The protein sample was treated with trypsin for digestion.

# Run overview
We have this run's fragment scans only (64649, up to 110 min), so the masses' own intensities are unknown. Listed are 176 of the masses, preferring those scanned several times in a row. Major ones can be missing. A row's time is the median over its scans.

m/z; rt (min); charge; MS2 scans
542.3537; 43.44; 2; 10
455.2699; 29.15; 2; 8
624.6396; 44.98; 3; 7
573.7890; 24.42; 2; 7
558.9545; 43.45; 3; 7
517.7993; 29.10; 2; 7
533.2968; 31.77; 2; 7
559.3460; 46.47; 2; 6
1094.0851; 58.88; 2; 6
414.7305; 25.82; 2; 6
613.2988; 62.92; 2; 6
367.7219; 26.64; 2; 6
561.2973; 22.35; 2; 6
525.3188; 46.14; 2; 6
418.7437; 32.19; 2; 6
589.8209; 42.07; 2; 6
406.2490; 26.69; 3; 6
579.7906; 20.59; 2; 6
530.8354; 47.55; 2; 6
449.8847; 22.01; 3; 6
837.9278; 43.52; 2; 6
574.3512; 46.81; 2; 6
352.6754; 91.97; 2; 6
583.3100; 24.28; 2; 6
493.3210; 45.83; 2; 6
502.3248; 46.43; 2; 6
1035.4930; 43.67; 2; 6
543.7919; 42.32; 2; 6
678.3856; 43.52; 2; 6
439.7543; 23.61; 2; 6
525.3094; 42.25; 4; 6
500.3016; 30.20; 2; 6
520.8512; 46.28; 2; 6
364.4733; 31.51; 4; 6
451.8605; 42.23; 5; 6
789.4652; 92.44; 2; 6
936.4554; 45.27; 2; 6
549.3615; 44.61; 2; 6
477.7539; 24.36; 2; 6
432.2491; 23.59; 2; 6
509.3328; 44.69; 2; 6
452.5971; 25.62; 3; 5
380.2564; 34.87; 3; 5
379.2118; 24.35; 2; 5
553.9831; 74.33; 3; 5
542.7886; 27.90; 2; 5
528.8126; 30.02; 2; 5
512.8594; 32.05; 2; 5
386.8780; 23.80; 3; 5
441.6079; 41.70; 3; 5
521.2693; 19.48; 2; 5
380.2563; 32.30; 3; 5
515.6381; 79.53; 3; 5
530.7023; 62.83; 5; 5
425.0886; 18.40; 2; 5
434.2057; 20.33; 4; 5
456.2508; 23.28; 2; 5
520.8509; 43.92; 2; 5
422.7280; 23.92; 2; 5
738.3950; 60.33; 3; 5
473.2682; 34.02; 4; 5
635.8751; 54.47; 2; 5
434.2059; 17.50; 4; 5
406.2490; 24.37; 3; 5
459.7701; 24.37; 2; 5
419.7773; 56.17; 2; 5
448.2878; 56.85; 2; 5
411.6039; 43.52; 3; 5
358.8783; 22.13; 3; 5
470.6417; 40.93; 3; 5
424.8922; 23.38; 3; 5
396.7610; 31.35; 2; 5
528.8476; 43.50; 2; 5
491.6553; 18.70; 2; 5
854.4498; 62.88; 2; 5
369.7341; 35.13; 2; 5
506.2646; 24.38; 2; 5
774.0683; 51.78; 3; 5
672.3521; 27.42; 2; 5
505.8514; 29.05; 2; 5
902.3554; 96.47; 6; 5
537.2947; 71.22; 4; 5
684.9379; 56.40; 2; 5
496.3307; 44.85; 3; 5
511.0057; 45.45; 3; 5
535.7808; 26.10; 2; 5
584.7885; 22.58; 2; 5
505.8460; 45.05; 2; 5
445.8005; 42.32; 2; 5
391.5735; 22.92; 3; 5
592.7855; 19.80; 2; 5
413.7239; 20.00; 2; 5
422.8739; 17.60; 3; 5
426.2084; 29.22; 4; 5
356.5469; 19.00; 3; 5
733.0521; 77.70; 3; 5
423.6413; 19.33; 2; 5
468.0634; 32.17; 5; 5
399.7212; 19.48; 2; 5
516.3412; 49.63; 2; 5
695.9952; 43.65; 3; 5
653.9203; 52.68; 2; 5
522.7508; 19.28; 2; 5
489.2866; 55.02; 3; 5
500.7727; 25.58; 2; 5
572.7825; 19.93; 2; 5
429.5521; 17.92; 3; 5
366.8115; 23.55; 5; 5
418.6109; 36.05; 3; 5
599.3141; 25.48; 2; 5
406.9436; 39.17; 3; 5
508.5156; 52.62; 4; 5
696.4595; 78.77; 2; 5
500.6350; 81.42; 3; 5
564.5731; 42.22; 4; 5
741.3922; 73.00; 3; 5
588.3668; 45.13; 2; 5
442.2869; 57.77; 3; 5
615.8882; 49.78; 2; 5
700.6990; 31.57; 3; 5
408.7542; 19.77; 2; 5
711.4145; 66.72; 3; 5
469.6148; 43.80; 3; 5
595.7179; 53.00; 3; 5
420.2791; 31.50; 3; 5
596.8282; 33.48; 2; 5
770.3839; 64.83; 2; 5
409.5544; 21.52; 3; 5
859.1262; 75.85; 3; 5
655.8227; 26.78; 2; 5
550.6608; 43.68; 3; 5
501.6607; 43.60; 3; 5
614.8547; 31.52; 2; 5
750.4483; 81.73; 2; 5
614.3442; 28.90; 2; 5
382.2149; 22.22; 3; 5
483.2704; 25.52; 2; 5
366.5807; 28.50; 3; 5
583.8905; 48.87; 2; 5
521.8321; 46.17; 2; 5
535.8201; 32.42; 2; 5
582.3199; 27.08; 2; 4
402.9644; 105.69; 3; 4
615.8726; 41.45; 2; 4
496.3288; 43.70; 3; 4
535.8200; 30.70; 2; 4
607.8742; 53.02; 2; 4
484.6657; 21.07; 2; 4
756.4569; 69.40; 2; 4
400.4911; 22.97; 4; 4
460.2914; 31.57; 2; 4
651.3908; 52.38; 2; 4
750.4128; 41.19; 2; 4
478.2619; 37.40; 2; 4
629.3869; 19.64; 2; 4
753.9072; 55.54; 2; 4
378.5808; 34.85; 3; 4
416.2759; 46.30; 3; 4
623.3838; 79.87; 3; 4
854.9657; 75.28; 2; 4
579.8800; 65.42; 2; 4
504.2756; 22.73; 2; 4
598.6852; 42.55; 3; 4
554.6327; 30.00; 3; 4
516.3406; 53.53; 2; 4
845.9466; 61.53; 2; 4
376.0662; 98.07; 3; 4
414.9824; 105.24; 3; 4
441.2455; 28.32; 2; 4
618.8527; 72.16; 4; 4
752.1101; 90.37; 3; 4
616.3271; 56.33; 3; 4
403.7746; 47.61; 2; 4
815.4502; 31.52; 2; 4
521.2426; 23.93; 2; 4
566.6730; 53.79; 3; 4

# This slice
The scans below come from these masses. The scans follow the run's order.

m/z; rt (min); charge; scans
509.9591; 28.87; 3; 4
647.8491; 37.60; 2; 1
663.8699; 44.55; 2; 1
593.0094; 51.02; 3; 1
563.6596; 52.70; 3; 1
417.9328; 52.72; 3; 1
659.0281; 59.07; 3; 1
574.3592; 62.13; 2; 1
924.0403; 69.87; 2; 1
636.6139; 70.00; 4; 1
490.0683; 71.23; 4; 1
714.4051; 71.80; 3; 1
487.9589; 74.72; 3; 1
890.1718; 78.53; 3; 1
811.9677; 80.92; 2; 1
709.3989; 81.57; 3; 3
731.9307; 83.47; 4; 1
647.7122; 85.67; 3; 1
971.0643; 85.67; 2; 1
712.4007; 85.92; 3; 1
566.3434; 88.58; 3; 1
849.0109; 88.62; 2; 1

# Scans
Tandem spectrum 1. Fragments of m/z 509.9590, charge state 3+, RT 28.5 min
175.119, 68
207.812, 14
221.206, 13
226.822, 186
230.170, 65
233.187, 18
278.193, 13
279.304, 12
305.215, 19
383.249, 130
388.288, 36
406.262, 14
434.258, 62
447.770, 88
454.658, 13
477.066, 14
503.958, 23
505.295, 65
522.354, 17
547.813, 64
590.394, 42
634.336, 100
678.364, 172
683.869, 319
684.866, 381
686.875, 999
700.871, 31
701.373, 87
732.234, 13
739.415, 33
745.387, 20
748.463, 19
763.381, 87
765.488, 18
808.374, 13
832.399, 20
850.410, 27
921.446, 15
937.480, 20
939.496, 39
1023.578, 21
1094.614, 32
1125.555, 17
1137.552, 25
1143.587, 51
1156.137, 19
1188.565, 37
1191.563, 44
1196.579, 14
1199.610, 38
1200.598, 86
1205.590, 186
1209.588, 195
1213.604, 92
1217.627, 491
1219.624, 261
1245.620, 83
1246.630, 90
Likeliest peptide: [TMTpro]-EAEESAK[TMTpro]R - 0.99
What each peak is: {"175.119": "y1", "765.488": "y4", "383.249": "y4^2", "447.770": "y5^2", "1023.578": "y6", "1094.614": "y7", "547.813": "y7^2", "434.258": "b1", "505.295": "b2", "634.336": "b3", "763.381": "b4", "850.410": "b5", "921.446": "b6", "590.394": "y2-NH3", "748.463": "y4-NH3", "832.399": "b5-H2O", "406.262": "a1", "503.958": "prec-H2O^3", "305.215": "whole tag"}

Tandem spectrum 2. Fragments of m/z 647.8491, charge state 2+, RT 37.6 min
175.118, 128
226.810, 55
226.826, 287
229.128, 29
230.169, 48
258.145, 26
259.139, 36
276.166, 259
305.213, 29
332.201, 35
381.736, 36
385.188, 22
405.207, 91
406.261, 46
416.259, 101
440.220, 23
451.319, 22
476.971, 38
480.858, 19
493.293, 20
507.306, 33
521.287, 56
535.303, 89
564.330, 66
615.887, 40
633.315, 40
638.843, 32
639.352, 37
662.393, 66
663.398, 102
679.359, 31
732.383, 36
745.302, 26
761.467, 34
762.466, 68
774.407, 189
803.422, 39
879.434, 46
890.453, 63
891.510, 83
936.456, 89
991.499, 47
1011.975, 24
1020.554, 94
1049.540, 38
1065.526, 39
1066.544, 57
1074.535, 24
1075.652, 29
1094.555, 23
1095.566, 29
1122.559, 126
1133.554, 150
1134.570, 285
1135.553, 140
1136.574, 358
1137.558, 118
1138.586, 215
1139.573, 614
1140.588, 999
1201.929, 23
Likeliest peptide: [TMTpro]-TDASAEGLAR - 0.99
What each peak is: {"175.118": "y1", "416.259": "y4", "774.407": "y8", "406.261": "b1", "521.287": "b2", "679.359": "b4", "879.434": "b6", "936.456": "b7", "1049.540": "b8", "229.128": "y2-NH3", "732.383": "b5-H2O", "493.293": "a2", "564.330": "a3", "638.843": "prec-H2O^2", "305.213": "whole tag"}
Further peaks fit a co-eluting peptide: [TMTpro]-TSAVVEETR, charge 2, m/z 648.36; its peaks: y2 276.166, y3 405.207, y5 633.315, b4 663.398, b5 762.466, y7 803.422, y8 890.453, b6 891.510, b7 1020.554

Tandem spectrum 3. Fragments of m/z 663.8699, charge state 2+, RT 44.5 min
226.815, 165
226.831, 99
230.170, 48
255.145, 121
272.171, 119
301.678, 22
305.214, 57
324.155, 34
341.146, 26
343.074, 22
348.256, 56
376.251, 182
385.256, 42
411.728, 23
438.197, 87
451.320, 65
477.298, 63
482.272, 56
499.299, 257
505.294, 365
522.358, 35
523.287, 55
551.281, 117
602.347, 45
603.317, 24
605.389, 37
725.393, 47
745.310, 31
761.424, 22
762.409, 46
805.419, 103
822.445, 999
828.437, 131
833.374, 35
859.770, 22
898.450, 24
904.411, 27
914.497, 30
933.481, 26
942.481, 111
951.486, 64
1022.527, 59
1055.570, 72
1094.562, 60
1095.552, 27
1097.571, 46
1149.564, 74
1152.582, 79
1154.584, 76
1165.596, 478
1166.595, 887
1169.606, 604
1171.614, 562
Likeliest peptide: [TMTpro]-AEPPENLPR - 0.99
What each peak is: {"272.171": "y2", "385.256": "y3", "499.299": "y4", "725.393": "y6", "822.445": "y7", "411.728": "y7^2", "951.486": "y8", "376.251": "b1", "505.294": "b2", "602.347": "b3", "828.437": "b5", "942.481": "b6", "1055.570": "b7", "255.145": "y2-NH3", "482.272": "y4-NH3", "805.419": "y7-NH3", "933.481": "y8-H2O", "348.256": "a1", "477.298": "a2", "324.155": "internal-EPP", "341.146": "internal-PEN", "438.197": "internal-PPEN", "551.281": "internal-PPENL", "305.214": "whole tag"}

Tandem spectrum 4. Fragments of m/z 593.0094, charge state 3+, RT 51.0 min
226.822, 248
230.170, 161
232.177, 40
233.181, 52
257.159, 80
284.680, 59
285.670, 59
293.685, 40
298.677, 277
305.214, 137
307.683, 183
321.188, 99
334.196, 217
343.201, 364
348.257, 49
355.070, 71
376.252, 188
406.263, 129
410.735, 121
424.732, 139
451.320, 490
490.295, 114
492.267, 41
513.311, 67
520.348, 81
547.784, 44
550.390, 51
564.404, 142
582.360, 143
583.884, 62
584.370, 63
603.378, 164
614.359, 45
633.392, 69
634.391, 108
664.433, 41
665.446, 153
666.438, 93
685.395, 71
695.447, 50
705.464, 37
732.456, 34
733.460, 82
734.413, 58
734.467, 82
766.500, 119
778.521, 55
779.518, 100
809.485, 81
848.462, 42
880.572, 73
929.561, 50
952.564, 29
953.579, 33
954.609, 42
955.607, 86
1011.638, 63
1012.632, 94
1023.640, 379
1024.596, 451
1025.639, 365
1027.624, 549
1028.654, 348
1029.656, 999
Likeliest peptide: [TMTpro]-AHTAYYTTLK[TMTpro] - 0.99
What each peak is: {"451.320": "y1", "564.404": "y2", "665.446": "y3", "766.500": "y4", "929.561": "y5", "376.252": "b1", "513.311": "b2", "257.159": "b2^2", "614.359": "b3", "307.683": "b3^2", "685.395": "b4", "343.201": "b4^2", "848.462": "b5", "424.732": "b5^2", "298.677": "b3-H2O^2", "334.196": "b4-H2O^2", "547.784": "b7-H2O^2", "348.257": "a1", "305.214": "whole tag"}

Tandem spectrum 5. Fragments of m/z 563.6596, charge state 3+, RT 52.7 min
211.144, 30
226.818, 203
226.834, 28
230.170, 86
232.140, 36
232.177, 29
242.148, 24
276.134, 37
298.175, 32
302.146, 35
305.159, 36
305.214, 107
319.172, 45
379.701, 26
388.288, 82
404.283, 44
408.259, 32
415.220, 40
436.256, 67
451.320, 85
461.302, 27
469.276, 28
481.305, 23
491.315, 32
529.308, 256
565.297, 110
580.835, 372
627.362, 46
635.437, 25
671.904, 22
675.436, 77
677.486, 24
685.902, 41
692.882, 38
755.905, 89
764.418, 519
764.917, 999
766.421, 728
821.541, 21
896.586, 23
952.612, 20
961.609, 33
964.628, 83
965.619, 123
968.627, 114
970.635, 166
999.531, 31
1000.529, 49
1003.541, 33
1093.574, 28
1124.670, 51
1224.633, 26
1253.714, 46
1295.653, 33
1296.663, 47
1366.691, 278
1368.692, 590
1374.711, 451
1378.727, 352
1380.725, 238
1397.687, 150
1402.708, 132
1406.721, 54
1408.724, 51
Likeliest peptide: [TMTpro]-MEYK[TMTpro]PLSGR - 0.99
What each peak is: {"232.140": "y2", "319.172": "y3", "529.308": "y5", "961.609": "y6", "481.305": "y6^2", "1124.670": "y7", "1253.714": "y8", "627.362": "y8^2", "436.256": "b1", "565.297": "b2", "580.835": "b4^2", "685.902": "b6^2", "302.146": "y3-NH3", "408.259": "a1", "305.214": "whole tag"}

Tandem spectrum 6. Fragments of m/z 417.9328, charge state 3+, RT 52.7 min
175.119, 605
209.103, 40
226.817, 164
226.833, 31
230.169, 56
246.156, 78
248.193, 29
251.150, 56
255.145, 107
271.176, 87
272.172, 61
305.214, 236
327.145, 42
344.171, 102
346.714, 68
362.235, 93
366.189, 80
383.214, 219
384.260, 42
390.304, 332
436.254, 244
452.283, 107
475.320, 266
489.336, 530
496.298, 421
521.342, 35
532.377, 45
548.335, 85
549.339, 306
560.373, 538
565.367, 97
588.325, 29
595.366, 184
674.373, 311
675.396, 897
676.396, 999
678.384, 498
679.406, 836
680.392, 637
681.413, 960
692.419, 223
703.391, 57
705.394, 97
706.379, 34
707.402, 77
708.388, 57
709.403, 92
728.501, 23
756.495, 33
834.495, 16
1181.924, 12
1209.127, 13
Likeliest peptide: [TMTpro]-LAAPVLHAR - 0.99
What each peak is: {"175.119": "y1", "246.156": "y2", "383.214": "y3", "496.298": "y4", "595.366": "y5", "692.419": "y6", "346.714": "y6^2", "834.495": "y8", "489.336": "b2", "560.373": "b3", "756.495": "b5", "366.189": "y3-NH3", "675.396": "y6-NH3", "390.304": "a1", "532.377": "a3", "728.501": "a5", "305.214": "whole tag"}

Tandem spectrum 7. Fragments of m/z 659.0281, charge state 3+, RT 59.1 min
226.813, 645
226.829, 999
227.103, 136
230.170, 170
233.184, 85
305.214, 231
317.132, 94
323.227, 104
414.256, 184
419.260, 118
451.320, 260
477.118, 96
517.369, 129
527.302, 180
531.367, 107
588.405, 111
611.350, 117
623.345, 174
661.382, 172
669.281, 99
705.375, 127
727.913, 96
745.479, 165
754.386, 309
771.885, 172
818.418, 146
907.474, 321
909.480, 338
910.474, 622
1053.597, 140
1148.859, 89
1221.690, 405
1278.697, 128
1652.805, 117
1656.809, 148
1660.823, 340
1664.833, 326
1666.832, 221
Likeliest peptide: [TMTpro]-NFGMPAPEGYRK[TMTpro] - 0.99
What each peak is: {"451.320": "y1", "414.256": "y4^2", "1053.597": "y6", "527.302": "y6^2", "1221.690": "y8", "611.350": "y8^2", "705.375": "y10^2", "419.260": "b1", "623.345": "b3", "754.386": "b4", "305.214": "whole tag"}

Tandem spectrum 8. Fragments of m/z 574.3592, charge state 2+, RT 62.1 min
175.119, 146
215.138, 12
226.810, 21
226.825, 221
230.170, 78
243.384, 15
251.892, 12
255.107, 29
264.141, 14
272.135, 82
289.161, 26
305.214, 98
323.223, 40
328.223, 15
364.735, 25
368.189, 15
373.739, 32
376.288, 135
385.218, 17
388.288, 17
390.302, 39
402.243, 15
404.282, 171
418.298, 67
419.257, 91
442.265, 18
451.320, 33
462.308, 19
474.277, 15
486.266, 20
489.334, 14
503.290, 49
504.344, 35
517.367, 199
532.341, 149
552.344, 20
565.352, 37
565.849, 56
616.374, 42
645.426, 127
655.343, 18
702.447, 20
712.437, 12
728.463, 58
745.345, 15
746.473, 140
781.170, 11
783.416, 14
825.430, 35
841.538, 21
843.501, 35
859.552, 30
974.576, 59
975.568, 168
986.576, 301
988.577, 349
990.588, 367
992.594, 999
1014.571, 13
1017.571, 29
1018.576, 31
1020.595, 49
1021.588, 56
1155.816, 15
Likeliest peptide: [TMTpro]-NLLTLNR - 0.95
What each peak is: {"175.119": "y1", "289.161": "y2", "402.243": "y3", "503.290": "y4", "616.374": "y5", "419.257": "b1", "532.341": "b2", "645.426": "b3", "746.473": "b4", "859.552": "b5", "272.135": "y2-NH3", "385.218": "y3-NH3", "486.266": "y4-NH3", "712.437": "y6-NH3", "728.463": "b4-H2O", "841.538": "b5-H2O", "504.344": "a2", "565.352": "prec-H2O^2", "565.849": "prec-NH3^2", "328.223": "internal-LLT", "442.265": "internal-LTLN", "305.214": "whole tag"}

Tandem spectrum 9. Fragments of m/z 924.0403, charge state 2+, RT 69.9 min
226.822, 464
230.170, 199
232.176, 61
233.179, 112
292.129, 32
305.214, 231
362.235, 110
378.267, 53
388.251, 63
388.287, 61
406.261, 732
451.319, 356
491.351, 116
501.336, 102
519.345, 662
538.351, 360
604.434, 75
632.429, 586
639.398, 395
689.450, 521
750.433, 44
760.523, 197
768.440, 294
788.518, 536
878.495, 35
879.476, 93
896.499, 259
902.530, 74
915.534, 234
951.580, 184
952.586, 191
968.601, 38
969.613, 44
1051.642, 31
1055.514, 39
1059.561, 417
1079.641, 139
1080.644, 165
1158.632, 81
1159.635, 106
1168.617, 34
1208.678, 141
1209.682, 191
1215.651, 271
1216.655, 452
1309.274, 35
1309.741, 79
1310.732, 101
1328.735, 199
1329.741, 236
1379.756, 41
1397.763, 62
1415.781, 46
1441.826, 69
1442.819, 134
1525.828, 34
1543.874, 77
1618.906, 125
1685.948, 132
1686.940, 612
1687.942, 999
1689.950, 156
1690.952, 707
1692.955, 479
Likeliest peptide: [TMTpro]-TILGVYQETSK[TMTpro] - 0.99
What each peak is: {"451.319": "y1", "538.351": "y2", "639.398": "y3", "768.440": "y4", "896.499": "y5", "1059.561": "y6", "1158.632": "y7", "1215.651": "y8", "1328.735": "y9", "1441.826": "y10", "406.261": "b1", "519.345": "b2", "632.429": "b3", "689.450": "b4", "788.518": "b5", "951.580": "b6", "1079.641": "b7", "1208.678": "b8", "1309.741": "b9", "750.433": "y4-H2O", "878.495": "y5-H2O", "879.476": "y5-NH3", "1310.732": "y9-H2O", "501.336": "b2-H2O", "378.267": "a1", "491.351": "a2", "604.434": "a3", "760.523": "a5", "1051.642": "a7", "915.534": "prec-NH3^2", "292.129": "internal-YQ", "305.214": "whole tag", "952.586": "b6 isotope", "1080.644": "b7 isotope", "1159.635": "y7 isotope", "1209.682": "b8 isotope", "1329.741": "y9 isotope"}

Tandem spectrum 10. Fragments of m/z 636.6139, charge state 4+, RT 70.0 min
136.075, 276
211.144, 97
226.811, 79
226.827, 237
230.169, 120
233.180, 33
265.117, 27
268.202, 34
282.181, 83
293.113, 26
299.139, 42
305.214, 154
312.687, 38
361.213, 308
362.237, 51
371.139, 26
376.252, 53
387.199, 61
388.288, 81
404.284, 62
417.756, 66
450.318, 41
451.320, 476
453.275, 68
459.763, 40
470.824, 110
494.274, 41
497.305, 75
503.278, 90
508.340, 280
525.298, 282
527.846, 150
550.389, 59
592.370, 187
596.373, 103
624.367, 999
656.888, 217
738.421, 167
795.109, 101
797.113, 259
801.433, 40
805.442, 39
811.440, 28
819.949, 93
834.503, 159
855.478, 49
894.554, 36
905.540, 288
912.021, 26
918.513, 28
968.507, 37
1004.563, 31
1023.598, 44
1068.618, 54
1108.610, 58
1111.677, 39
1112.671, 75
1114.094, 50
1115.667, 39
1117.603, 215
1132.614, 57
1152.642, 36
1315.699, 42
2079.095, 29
Likeliest peptide: [TMTpro]-GYVPLAYYEENK[TMTpro]GK[TMTpro] - 0.99
What each peak is: {"451.320": "y1", "508.340": "y2", "470.824": "y3^2", "527.846": "y4^2", "592.370": "y5^2", "656.888": "y6^2", "738.421": "y7^2", "819.949": "y8^2", "855.478": "y9^2", "362.237": "b1", "525.298": "b2", "624.367": "b3", "834.503": "b5", "905.540": "b6", "811.440": "y8-NH3^2", "497.305": "a2", "596.373": "a3", "211.144": "internal-PL", "265.117": "internal-YE-CO", "282.181": "internal-PLA", "293.113": "internal-YE", "805.442": "internal-EENK[TMTpro]", "136.075": "Imm-Y", "305.214": "whole tag"}

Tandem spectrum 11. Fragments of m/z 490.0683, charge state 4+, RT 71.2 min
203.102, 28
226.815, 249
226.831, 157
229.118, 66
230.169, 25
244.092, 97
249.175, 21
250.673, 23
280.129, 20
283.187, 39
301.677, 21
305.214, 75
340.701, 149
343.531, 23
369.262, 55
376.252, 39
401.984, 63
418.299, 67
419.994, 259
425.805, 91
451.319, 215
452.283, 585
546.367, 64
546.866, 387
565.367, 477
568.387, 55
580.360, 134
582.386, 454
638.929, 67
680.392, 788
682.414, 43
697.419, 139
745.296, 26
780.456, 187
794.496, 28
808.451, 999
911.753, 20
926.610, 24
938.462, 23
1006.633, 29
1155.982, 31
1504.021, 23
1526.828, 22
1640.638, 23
Likeliest peptide: [TMTpro]-K[TMTpro]LELALTEK[TMTpro] - 0.99
What each peak is: {"451.319": "y1", "580.360": "y2", "794.496": "y4", "369.262": "b1^2", "425.805": "b2^2", "546.866": "b4^2", "582.386": "b5^2", "638.929": "b6^2", "305.214": "whole tag"}

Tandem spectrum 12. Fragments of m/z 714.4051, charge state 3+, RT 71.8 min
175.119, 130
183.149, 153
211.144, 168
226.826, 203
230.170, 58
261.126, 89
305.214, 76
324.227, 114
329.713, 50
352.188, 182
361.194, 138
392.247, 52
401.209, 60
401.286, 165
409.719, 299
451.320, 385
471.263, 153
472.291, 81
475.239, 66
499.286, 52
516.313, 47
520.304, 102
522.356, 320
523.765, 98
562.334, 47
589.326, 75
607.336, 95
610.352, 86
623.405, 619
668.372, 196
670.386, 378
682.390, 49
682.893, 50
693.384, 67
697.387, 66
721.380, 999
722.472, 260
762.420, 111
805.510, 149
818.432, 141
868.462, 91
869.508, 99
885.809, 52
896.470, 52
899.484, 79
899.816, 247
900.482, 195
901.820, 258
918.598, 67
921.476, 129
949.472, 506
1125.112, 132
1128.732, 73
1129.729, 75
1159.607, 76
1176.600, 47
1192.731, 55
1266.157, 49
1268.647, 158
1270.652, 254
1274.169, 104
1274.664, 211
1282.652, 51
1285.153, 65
Likeliest peptide: [TMTpro]-SQSNPMPIIM[Oxidation]VTAK[TMTpro] - 0.99
What each peak is: {"451.320": "y1", "522.356": "y2", "623.405": "y3", "722.472": "y4", "869.508": "y5", "1192.731": "y8", "392.247": "b1", "520.304": "b2", "607.336": "b3", "721.380": "b4", "818.432": "b5", "949.472": "b6", "1159.607": "b8", "805.510": "y5-CH4SO", "918.598": "y6-CH4SO", "1128.732": "y8-CH4SO", "589.326": "b3-H2O", "693.384": "a4", "921.476": "a6", "324.227": "internal-PII", "471.263": "internal-PIIM[Oxidation]", "305.214": "whole tag", "1129.729": "y8-CH4SO isotope"}

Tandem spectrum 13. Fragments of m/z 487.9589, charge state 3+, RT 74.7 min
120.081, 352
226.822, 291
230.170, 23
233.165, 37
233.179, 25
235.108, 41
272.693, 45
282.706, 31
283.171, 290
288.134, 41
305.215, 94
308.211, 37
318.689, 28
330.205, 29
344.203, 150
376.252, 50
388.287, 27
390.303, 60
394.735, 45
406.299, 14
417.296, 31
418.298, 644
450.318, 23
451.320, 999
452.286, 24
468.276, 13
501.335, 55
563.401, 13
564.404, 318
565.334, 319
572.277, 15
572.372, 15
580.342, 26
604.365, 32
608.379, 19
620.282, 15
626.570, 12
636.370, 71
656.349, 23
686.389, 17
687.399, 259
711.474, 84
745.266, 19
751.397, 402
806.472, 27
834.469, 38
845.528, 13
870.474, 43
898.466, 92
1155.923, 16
Likeliest peptide: [TMTpro]-LM[Oxidation]ADFLK[TMTpro] - 0.99
What each peak is: {"451.320": "y1", "564.404": "y2", "282.706": "y2^2", "711.474": "y3", "418.298": "b1", "565.334": "b2", "636.370": "b3", "751.397": "b4", "898.466": "b5", "501.335": "b2-CH4SO", "572.372": "b3-CH4SO", "687.399": "b4-CH4SO", "834.469": "b5-CH4SO", "390.303": "a1", "608.379": "a3", "870.474": "a5", "120.081": "Imm-F", "305.215": "whole tag"}

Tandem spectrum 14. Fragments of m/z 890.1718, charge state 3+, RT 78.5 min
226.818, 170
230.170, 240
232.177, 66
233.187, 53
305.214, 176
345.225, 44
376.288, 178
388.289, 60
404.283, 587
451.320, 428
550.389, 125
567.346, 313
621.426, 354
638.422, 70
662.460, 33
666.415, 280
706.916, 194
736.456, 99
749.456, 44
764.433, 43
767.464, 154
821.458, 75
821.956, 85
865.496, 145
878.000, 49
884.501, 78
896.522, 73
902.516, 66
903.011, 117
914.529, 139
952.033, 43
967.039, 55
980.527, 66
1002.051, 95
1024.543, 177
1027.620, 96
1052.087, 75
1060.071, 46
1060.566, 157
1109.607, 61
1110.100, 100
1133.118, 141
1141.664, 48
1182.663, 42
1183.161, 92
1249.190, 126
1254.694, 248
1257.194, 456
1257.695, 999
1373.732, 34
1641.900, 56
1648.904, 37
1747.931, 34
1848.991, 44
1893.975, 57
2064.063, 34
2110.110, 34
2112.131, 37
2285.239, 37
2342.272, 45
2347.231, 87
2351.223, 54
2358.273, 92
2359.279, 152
Likeliest peptide: [TMTpro]-VYVTFLNDK[TMTpro]DEDAVK[TMTpro] - 0.99
What each peak is: {"451.320": "y1", "550.389": "y2", "621.426": "y3", "736.456": "y4", "865.496": "y5", "980.527": "y6", "706.916": "y7^2", "764.433": "y8^2", "1641.900": "y9", "821.458": "y9^2", "878.000": "y10^2", "1002.051": "y12^2", "1133.118": "y14^2", "404.283": "b1", "567.346": "b2", "666.415": "b3", "767.464": "b4", "914.529": "b5", "1027.620": "b6", "1141.664": "b7", "902.516": "b10^2", "967.039": "b11^2", "1024.543": "b12^2", "1060.071": "b13^2", "1109.607": "b14^2", "749.456": "b4-H2O", "896.522": "b5-H2O", "376.288": "a1", "638.422": "a3", "884.501": "prec-NH3^3", "305.214": "whole tag", "821.956": "y9^2 isotope", "903.011": "b10^2 isotope", "1110.100": "b14^2 isotope"}

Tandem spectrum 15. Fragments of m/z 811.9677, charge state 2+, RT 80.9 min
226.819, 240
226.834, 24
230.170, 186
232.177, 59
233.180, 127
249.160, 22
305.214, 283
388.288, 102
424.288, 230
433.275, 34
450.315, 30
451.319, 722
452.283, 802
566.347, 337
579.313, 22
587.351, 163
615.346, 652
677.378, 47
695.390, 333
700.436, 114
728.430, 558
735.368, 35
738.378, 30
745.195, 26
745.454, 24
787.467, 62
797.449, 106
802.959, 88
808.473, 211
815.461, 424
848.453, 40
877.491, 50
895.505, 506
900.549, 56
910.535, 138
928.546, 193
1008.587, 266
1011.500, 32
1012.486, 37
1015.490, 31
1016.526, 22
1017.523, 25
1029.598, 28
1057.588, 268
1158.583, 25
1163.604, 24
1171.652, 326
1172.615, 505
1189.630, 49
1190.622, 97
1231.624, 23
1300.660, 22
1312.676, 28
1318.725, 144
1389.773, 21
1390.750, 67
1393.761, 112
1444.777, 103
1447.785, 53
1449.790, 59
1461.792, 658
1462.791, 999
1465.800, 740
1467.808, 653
Likeliest peptide: [TMTpro]-FYLSLEDK[TMTpro] - 0.99
What each peak is: {"451.319": "y1", "566.347": "y2", "695.390": "y3", "808.473": "y4", "895.505": "y5", "1008.587": "y6", "1171.652": "y7", "452.283": "b1", "615.346": "b2", "728.430": "b3", "815.461": "b4", "928.546": "b5", "1057.588": "b6", "1172.615": "b7", "677.378": "y3-H2O", "877.491": "y5-H2O", "797.449": "b4-H2O", "910.535": "b5-H2O", "424.288": "a1", "587.351": "a2", "700.436": "a3", "787.467": "a4", "900.549": "a5", "1029.598": "a6", "802.959": "prec-H2O^2", "305.214": "whole tag"}

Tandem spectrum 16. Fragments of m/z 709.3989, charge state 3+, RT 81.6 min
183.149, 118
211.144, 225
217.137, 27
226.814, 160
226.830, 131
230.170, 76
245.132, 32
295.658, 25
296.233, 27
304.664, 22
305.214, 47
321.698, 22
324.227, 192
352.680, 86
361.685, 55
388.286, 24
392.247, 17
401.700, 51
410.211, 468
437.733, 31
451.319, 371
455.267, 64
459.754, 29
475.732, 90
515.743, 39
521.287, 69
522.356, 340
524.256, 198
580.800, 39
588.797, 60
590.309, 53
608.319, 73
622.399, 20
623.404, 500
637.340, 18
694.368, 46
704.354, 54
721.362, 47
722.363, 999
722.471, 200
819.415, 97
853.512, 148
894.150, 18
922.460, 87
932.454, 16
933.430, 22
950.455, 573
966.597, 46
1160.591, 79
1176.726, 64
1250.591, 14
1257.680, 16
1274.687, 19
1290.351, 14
Compared with scan 12, this peptide measures about 15.02 Da lighter. The peaks in common include scan 12's b1, y1, y2, y3 and y4.
Likeliest peptide: [TMTpro]-SQ[Deamidated]SNPMPIIMVTAK[TMTpro] - 0.99
What each peak is: {"451.319": "y1", "522.356": "y2", "623.404": "y3", "722.471": "y4", "853.512": "y5", "966.597": "y6", "1176.726": "y8", "392.247": "b1", "521.287": "b2", "608.319": "b3", "722.363": "b4", "819.415": "b5", "950.455": "b6", "1160.591": "b8", "590.309": "b3-H2O", "704.354": "b4-H2O", "933.430": "b6-NH3", "694.368": "a4", "922.460": "a6", "183.149": "internal-PI-CO", "211.144": "internal-PI", "217.137": "internal-IM-CO", "245.132": "internal-IM", "324.227": "internal-PII", "455.267": "internal-MPII", "305.214": "whole tag"}

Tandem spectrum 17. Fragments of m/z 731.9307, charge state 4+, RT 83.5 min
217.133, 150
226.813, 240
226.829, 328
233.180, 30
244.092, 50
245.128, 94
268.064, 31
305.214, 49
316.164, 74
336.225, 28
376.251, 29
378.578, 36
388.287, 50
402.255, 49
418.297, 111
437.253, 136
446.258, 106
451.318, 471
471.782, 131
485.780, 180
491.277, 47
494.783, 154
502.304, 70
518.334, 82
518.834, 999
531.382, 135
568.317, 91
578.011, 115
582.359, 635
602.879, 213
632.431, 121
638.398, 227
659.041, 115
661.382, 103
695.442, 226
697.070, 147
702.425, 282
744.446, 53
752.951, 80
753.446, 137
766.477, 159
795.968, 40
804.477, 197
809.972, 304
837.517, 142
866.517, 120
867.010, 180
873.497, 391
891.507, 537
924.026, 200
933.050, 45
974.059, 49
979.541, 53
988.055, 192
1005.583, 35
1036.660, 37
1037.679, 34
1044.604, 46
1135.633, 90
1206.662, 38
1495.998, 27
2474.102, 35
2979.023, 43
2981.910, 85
Likeliest peptide: [TMTpro]-ADLK[TMTpro]PAAQTNIN[Deamidated]QLAAIMK[TMTpro] - 0.90
What each peak is: {"451.318": "y1", "582.359": "y2", "695.442": "y3", "766.477": "y4", "837.517": "y5", "376.251": "b1", "491.277": "b2", "1036.660": "b4", "518.834": "b4^2", "602.879": "b6^2", "638.398": "b7^2", "702.425": "b8^2", "752.951": "b9^2", "809.972": "b10^2", "866.517": "b11^2", "924.026": "b12^2", "988.055": "b13^2", "1044.604": "b14^2", "979.541": "b13-NH3^2", "244.092": "internal-N[Deamidated]Q", "305.214": "whole tag", "753.446": "b9^2 isotope"}

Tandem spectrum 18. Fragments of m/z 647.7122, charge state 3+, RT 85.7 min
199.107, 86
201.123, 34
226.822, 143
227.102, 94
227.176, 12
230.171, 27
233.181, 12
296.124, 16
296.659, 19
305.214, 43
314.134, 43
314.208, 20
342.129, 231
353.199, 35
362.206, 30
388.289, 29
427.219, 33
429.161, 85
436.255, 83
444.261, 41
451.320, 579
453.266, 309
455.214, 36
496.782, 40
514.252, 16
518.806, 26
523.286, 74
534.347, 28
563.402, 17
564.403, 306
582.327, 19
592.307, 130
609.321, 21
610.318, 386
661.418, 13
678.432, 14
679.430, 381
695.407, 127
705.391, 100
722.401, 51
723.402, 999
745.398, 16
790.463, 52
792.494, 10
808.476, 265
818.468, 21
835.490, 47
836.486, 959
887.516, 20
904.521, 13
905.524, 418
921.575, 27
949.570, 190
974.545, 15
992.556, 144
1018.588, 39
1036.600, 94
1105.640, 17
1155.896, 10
Likeliest peptide: [TMTpro]-MSSLLISPEDLK[TMTpro] - 0.99
What each peak is: {"451.320": "y1", "564.403": "y2", "679.430": "y3", "808.476": "y4", "905.524": "y5", "453.266": "y5^2", "992.556": "y6", "496.782": "y6^2", "1105.640": "y7", "436.255": "b1", "523.286": "b2", "610.318": "b3", "723.402": "b4", "836.486": "b5", "949.570": "b6", "1036.600": "b7", "661.418": "y3-H2O", "790.463": "y4-H2O", "887.516": "y5-H2O", "444.261": "y5-H2O^2", "974.545": "y6-H2O", "592.307": "b3-H2O", "705.391": "b4-H2O", "818.468": "b5-H2O", "1018.588": "b7-H2O", "582.327": "a3", "695.407": "a4", "921.575": "a6", "199.107": "internal-PE-CO", "201.123": "internal-SL", "227.102": "internal-PE", "227.176": "internal-LL", "296.124": "internal-SPE-H2O", "314.134": "internal-SPE", "314.208": "internal-SLL", "342.129": "internal-PED", "427.219": "internal-ISPE", "429.161": "internal-SPED", "455.214": "internal-PEDL", "305.214": "whole tag"}

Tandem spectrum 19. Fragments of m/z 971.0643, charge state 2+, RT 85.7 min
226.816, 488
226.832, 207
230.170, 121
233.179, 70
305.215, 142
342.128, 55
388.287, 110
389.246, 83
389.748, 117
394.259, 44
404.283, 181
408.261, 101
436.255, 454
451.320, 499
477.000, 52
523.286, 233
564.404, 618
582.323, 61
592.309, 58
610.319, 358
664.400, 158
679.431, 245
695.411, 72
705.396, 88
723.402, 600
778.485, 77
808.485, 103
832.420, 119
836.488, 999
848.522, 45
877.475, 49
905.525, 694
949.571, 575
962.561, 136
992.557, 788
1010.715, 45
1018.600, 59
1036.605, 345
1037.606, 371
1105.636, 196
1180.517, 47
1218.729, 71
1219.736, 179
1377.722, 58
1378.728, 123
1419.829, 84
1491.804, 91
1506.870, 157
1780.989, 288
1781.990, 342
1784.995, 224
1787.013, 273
The same neutral mass as scan 18, at another charge and at about the same time. Recurring here: that scan's b6, b7, y1, y2, y3, y5, y6 and y7.
Likeliest peptide: [TMTpro]-MSSLLISPEDLK[TMTpro] - 0.99
What each peak is: {"451.320": "y1", "564.404": "y2", "679.431": "y3", "905.525": "y5", "992.557": "y6", "1105.636": "y7", "1218.729": "y8", "436.255": "b1", "523.286": "b2", "610.319": "b3", "723.402": "b4", "836.488": "b5", "949.571": "b6", "1036.605": "b7", "1377.722": "b10", "592.309": "b3-H2O", "705.396": "b4-H2O", "1018.600": "b7-H2O", "408.261": "a1", "582.323": "a3", "695.411": "a4", "342.128": "internal-PED", "305.215": "whole tag", "1037.606": "b7 isotope"}

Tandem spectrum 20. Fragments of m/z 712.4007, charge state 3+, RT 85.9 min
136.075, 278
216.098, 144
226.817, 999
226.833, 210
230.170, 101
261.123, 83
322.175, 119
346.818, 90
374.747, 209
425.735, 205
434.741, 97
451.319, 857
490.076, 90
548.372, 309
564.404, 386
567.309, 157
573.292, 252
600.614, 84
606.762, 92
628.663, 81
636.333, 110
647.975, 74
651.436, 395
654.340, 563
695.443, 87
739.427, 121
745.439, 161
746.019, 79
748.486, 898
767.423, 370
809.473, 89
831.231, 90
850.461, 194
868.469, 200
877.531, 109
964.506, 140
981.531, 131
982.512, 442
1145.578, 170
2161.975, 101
Likeliest peptide: [TMTpro]-FDSITNYLEPSIK[TMTpro] - 0.99
What each peak is: {"451.319": "y1", "564.404": "y2", "651.436": "y3", "748.486": "y4", "374.747": "y4^2", "877.531": "y5", "567.309": "b2", "654.340": "b3", "767.423": "b4", "868.469": "b5", "982.512": "b6", "1145.578": "b7", "636.333": "b3-H2O", "850.461": "b5-H2O", "964.506": "b6-H2O", "739.427": "a4", "216.098": "internal-TN", "136.075": "Imm-Y"}

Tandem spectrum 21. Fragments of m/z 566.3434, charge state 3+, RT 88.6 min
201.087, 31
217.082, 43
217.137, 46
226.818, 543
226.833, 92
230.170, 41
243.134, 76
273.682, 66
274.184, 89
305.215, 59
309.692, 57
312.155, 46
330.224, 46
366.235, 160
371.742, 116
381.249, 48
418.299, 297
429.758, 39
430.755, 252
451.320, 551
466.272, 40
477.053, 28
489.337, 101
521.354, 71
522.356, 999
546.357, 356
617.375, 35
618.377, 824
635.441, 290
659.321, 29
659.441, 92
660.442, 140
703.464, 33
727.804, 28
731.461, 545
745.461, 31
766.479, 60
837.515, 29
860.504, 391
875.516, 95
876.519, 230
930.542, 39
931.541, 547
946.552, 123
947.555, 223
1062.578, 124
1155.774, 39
Likeliest peptide: [TMTpro]-IAELEAMIAK[TMTpro] - 0.99
What each peak is: {"451.320": "y1", "522.356": "y2", "635.441": "y3", "766.479": "y4", "837.515": "y5", "418.299": "b1", "489.337": "b2", "618.377": "b3", "731.461": "b4", "860.504": "b5", "931.541": "b6", "1062.578": "b7", "703.464": "a4", "201.087": "internal-AE", "243.134": "internal-EL", "305.215": "whole tag"}

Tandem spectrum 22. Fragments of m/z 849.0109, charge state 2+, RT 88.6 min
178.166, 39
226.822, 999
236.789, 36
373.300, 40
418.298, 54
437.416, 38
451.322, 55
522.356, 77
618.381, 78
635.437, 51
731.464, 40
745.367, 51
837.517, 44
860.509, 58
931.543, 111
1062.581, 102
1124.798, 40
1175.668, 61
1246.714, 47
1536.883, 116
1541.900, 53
The same neutral mass as scan 21, at another charge and at about the same time. The peaks in common include that scan's b4, b5, b6, b7, y1, y2, y3 and y5.
Likeliest peptide: [TMTpro]-IAELEAMIAK[TMTpro] - 0.99
What each peak is: {"451.322": "y1", "522.356": "y2", "635.437": "y3", "837.517": "y5", "418.298": "b1", "618.381": "b3", "731.464": "b4", "860.509": "b5", "931.543": "b6", "1062.581": "b7", "1175.668": "b8", "1246.714": "b9"}

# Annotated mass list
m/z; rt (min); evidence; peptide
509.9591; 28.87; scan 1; [TMTpro]-EAEESAK[TMTpro]R
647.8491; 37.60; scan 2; [TMTpro]-TDASAEGLAR
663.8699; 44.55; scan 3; [TMTpro]-AEPPENLPR
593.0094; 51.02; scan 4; [TMTpro]-AHTAYYTTLK[TMTpro]
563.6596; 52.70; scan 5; [TMTpro]-MEYK[TMTpro]PLSGR
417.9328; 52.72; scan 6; [TMTpro]-LAAPVLHAR
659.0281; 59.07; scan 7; [TMTpro]-NFGMPAPEGYRK[TMTpro]
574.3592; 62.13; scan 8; [TMTpro]-NLLTLNR
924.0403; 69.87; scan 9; [TMTpro]-TILGVYQETSK[TMTpro]
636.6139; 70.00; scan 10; [TMTpro]-GYVPLAYYEENK[TMTpro]GK[TMTpro]
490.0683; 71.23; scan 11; [TMTpro]-K[TMTpro]LELALTEK[TMTpro]
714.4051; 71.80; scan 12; [TMTpro]-SQSNPMPIIM[Oxidation]VTAK[TMTpro]
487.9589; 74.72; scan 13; [TMTpro]-LM[Oxidation]ADFLK[TMTpro]
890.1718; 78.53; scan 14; [TMTpro]-VYVTFLNDK[TMTpro]DEDAVK[TMTpro]
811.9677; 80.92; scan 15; [TMTpro]-FYLSLEDK[TMTpro]
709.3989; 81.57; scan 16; [TMTpro]-SQ[Deamidated]SNPMPIIMVTAK[TMTpro]
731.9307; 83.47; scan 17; [TMTpro]-ADLK[TMTpro]PAAQTNIN[Deamidated]QLAAIMK[TMTpro]
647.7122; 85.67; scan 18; [TMTpro]-MSSLLISPEDLK[TMTpro]
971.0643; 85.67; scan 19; [TMTpro]-MSSLLISPEDLK[TMTpro]
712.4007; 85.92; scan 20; [TMTpro]-FDSITNYLEPSIK[TMTpro]
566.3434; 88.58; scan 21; [TMTpro]-IAELEAMIAK[TMTpro]
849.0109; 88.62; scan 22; [TMTpro]-IAELEAMIAK[TMTpro]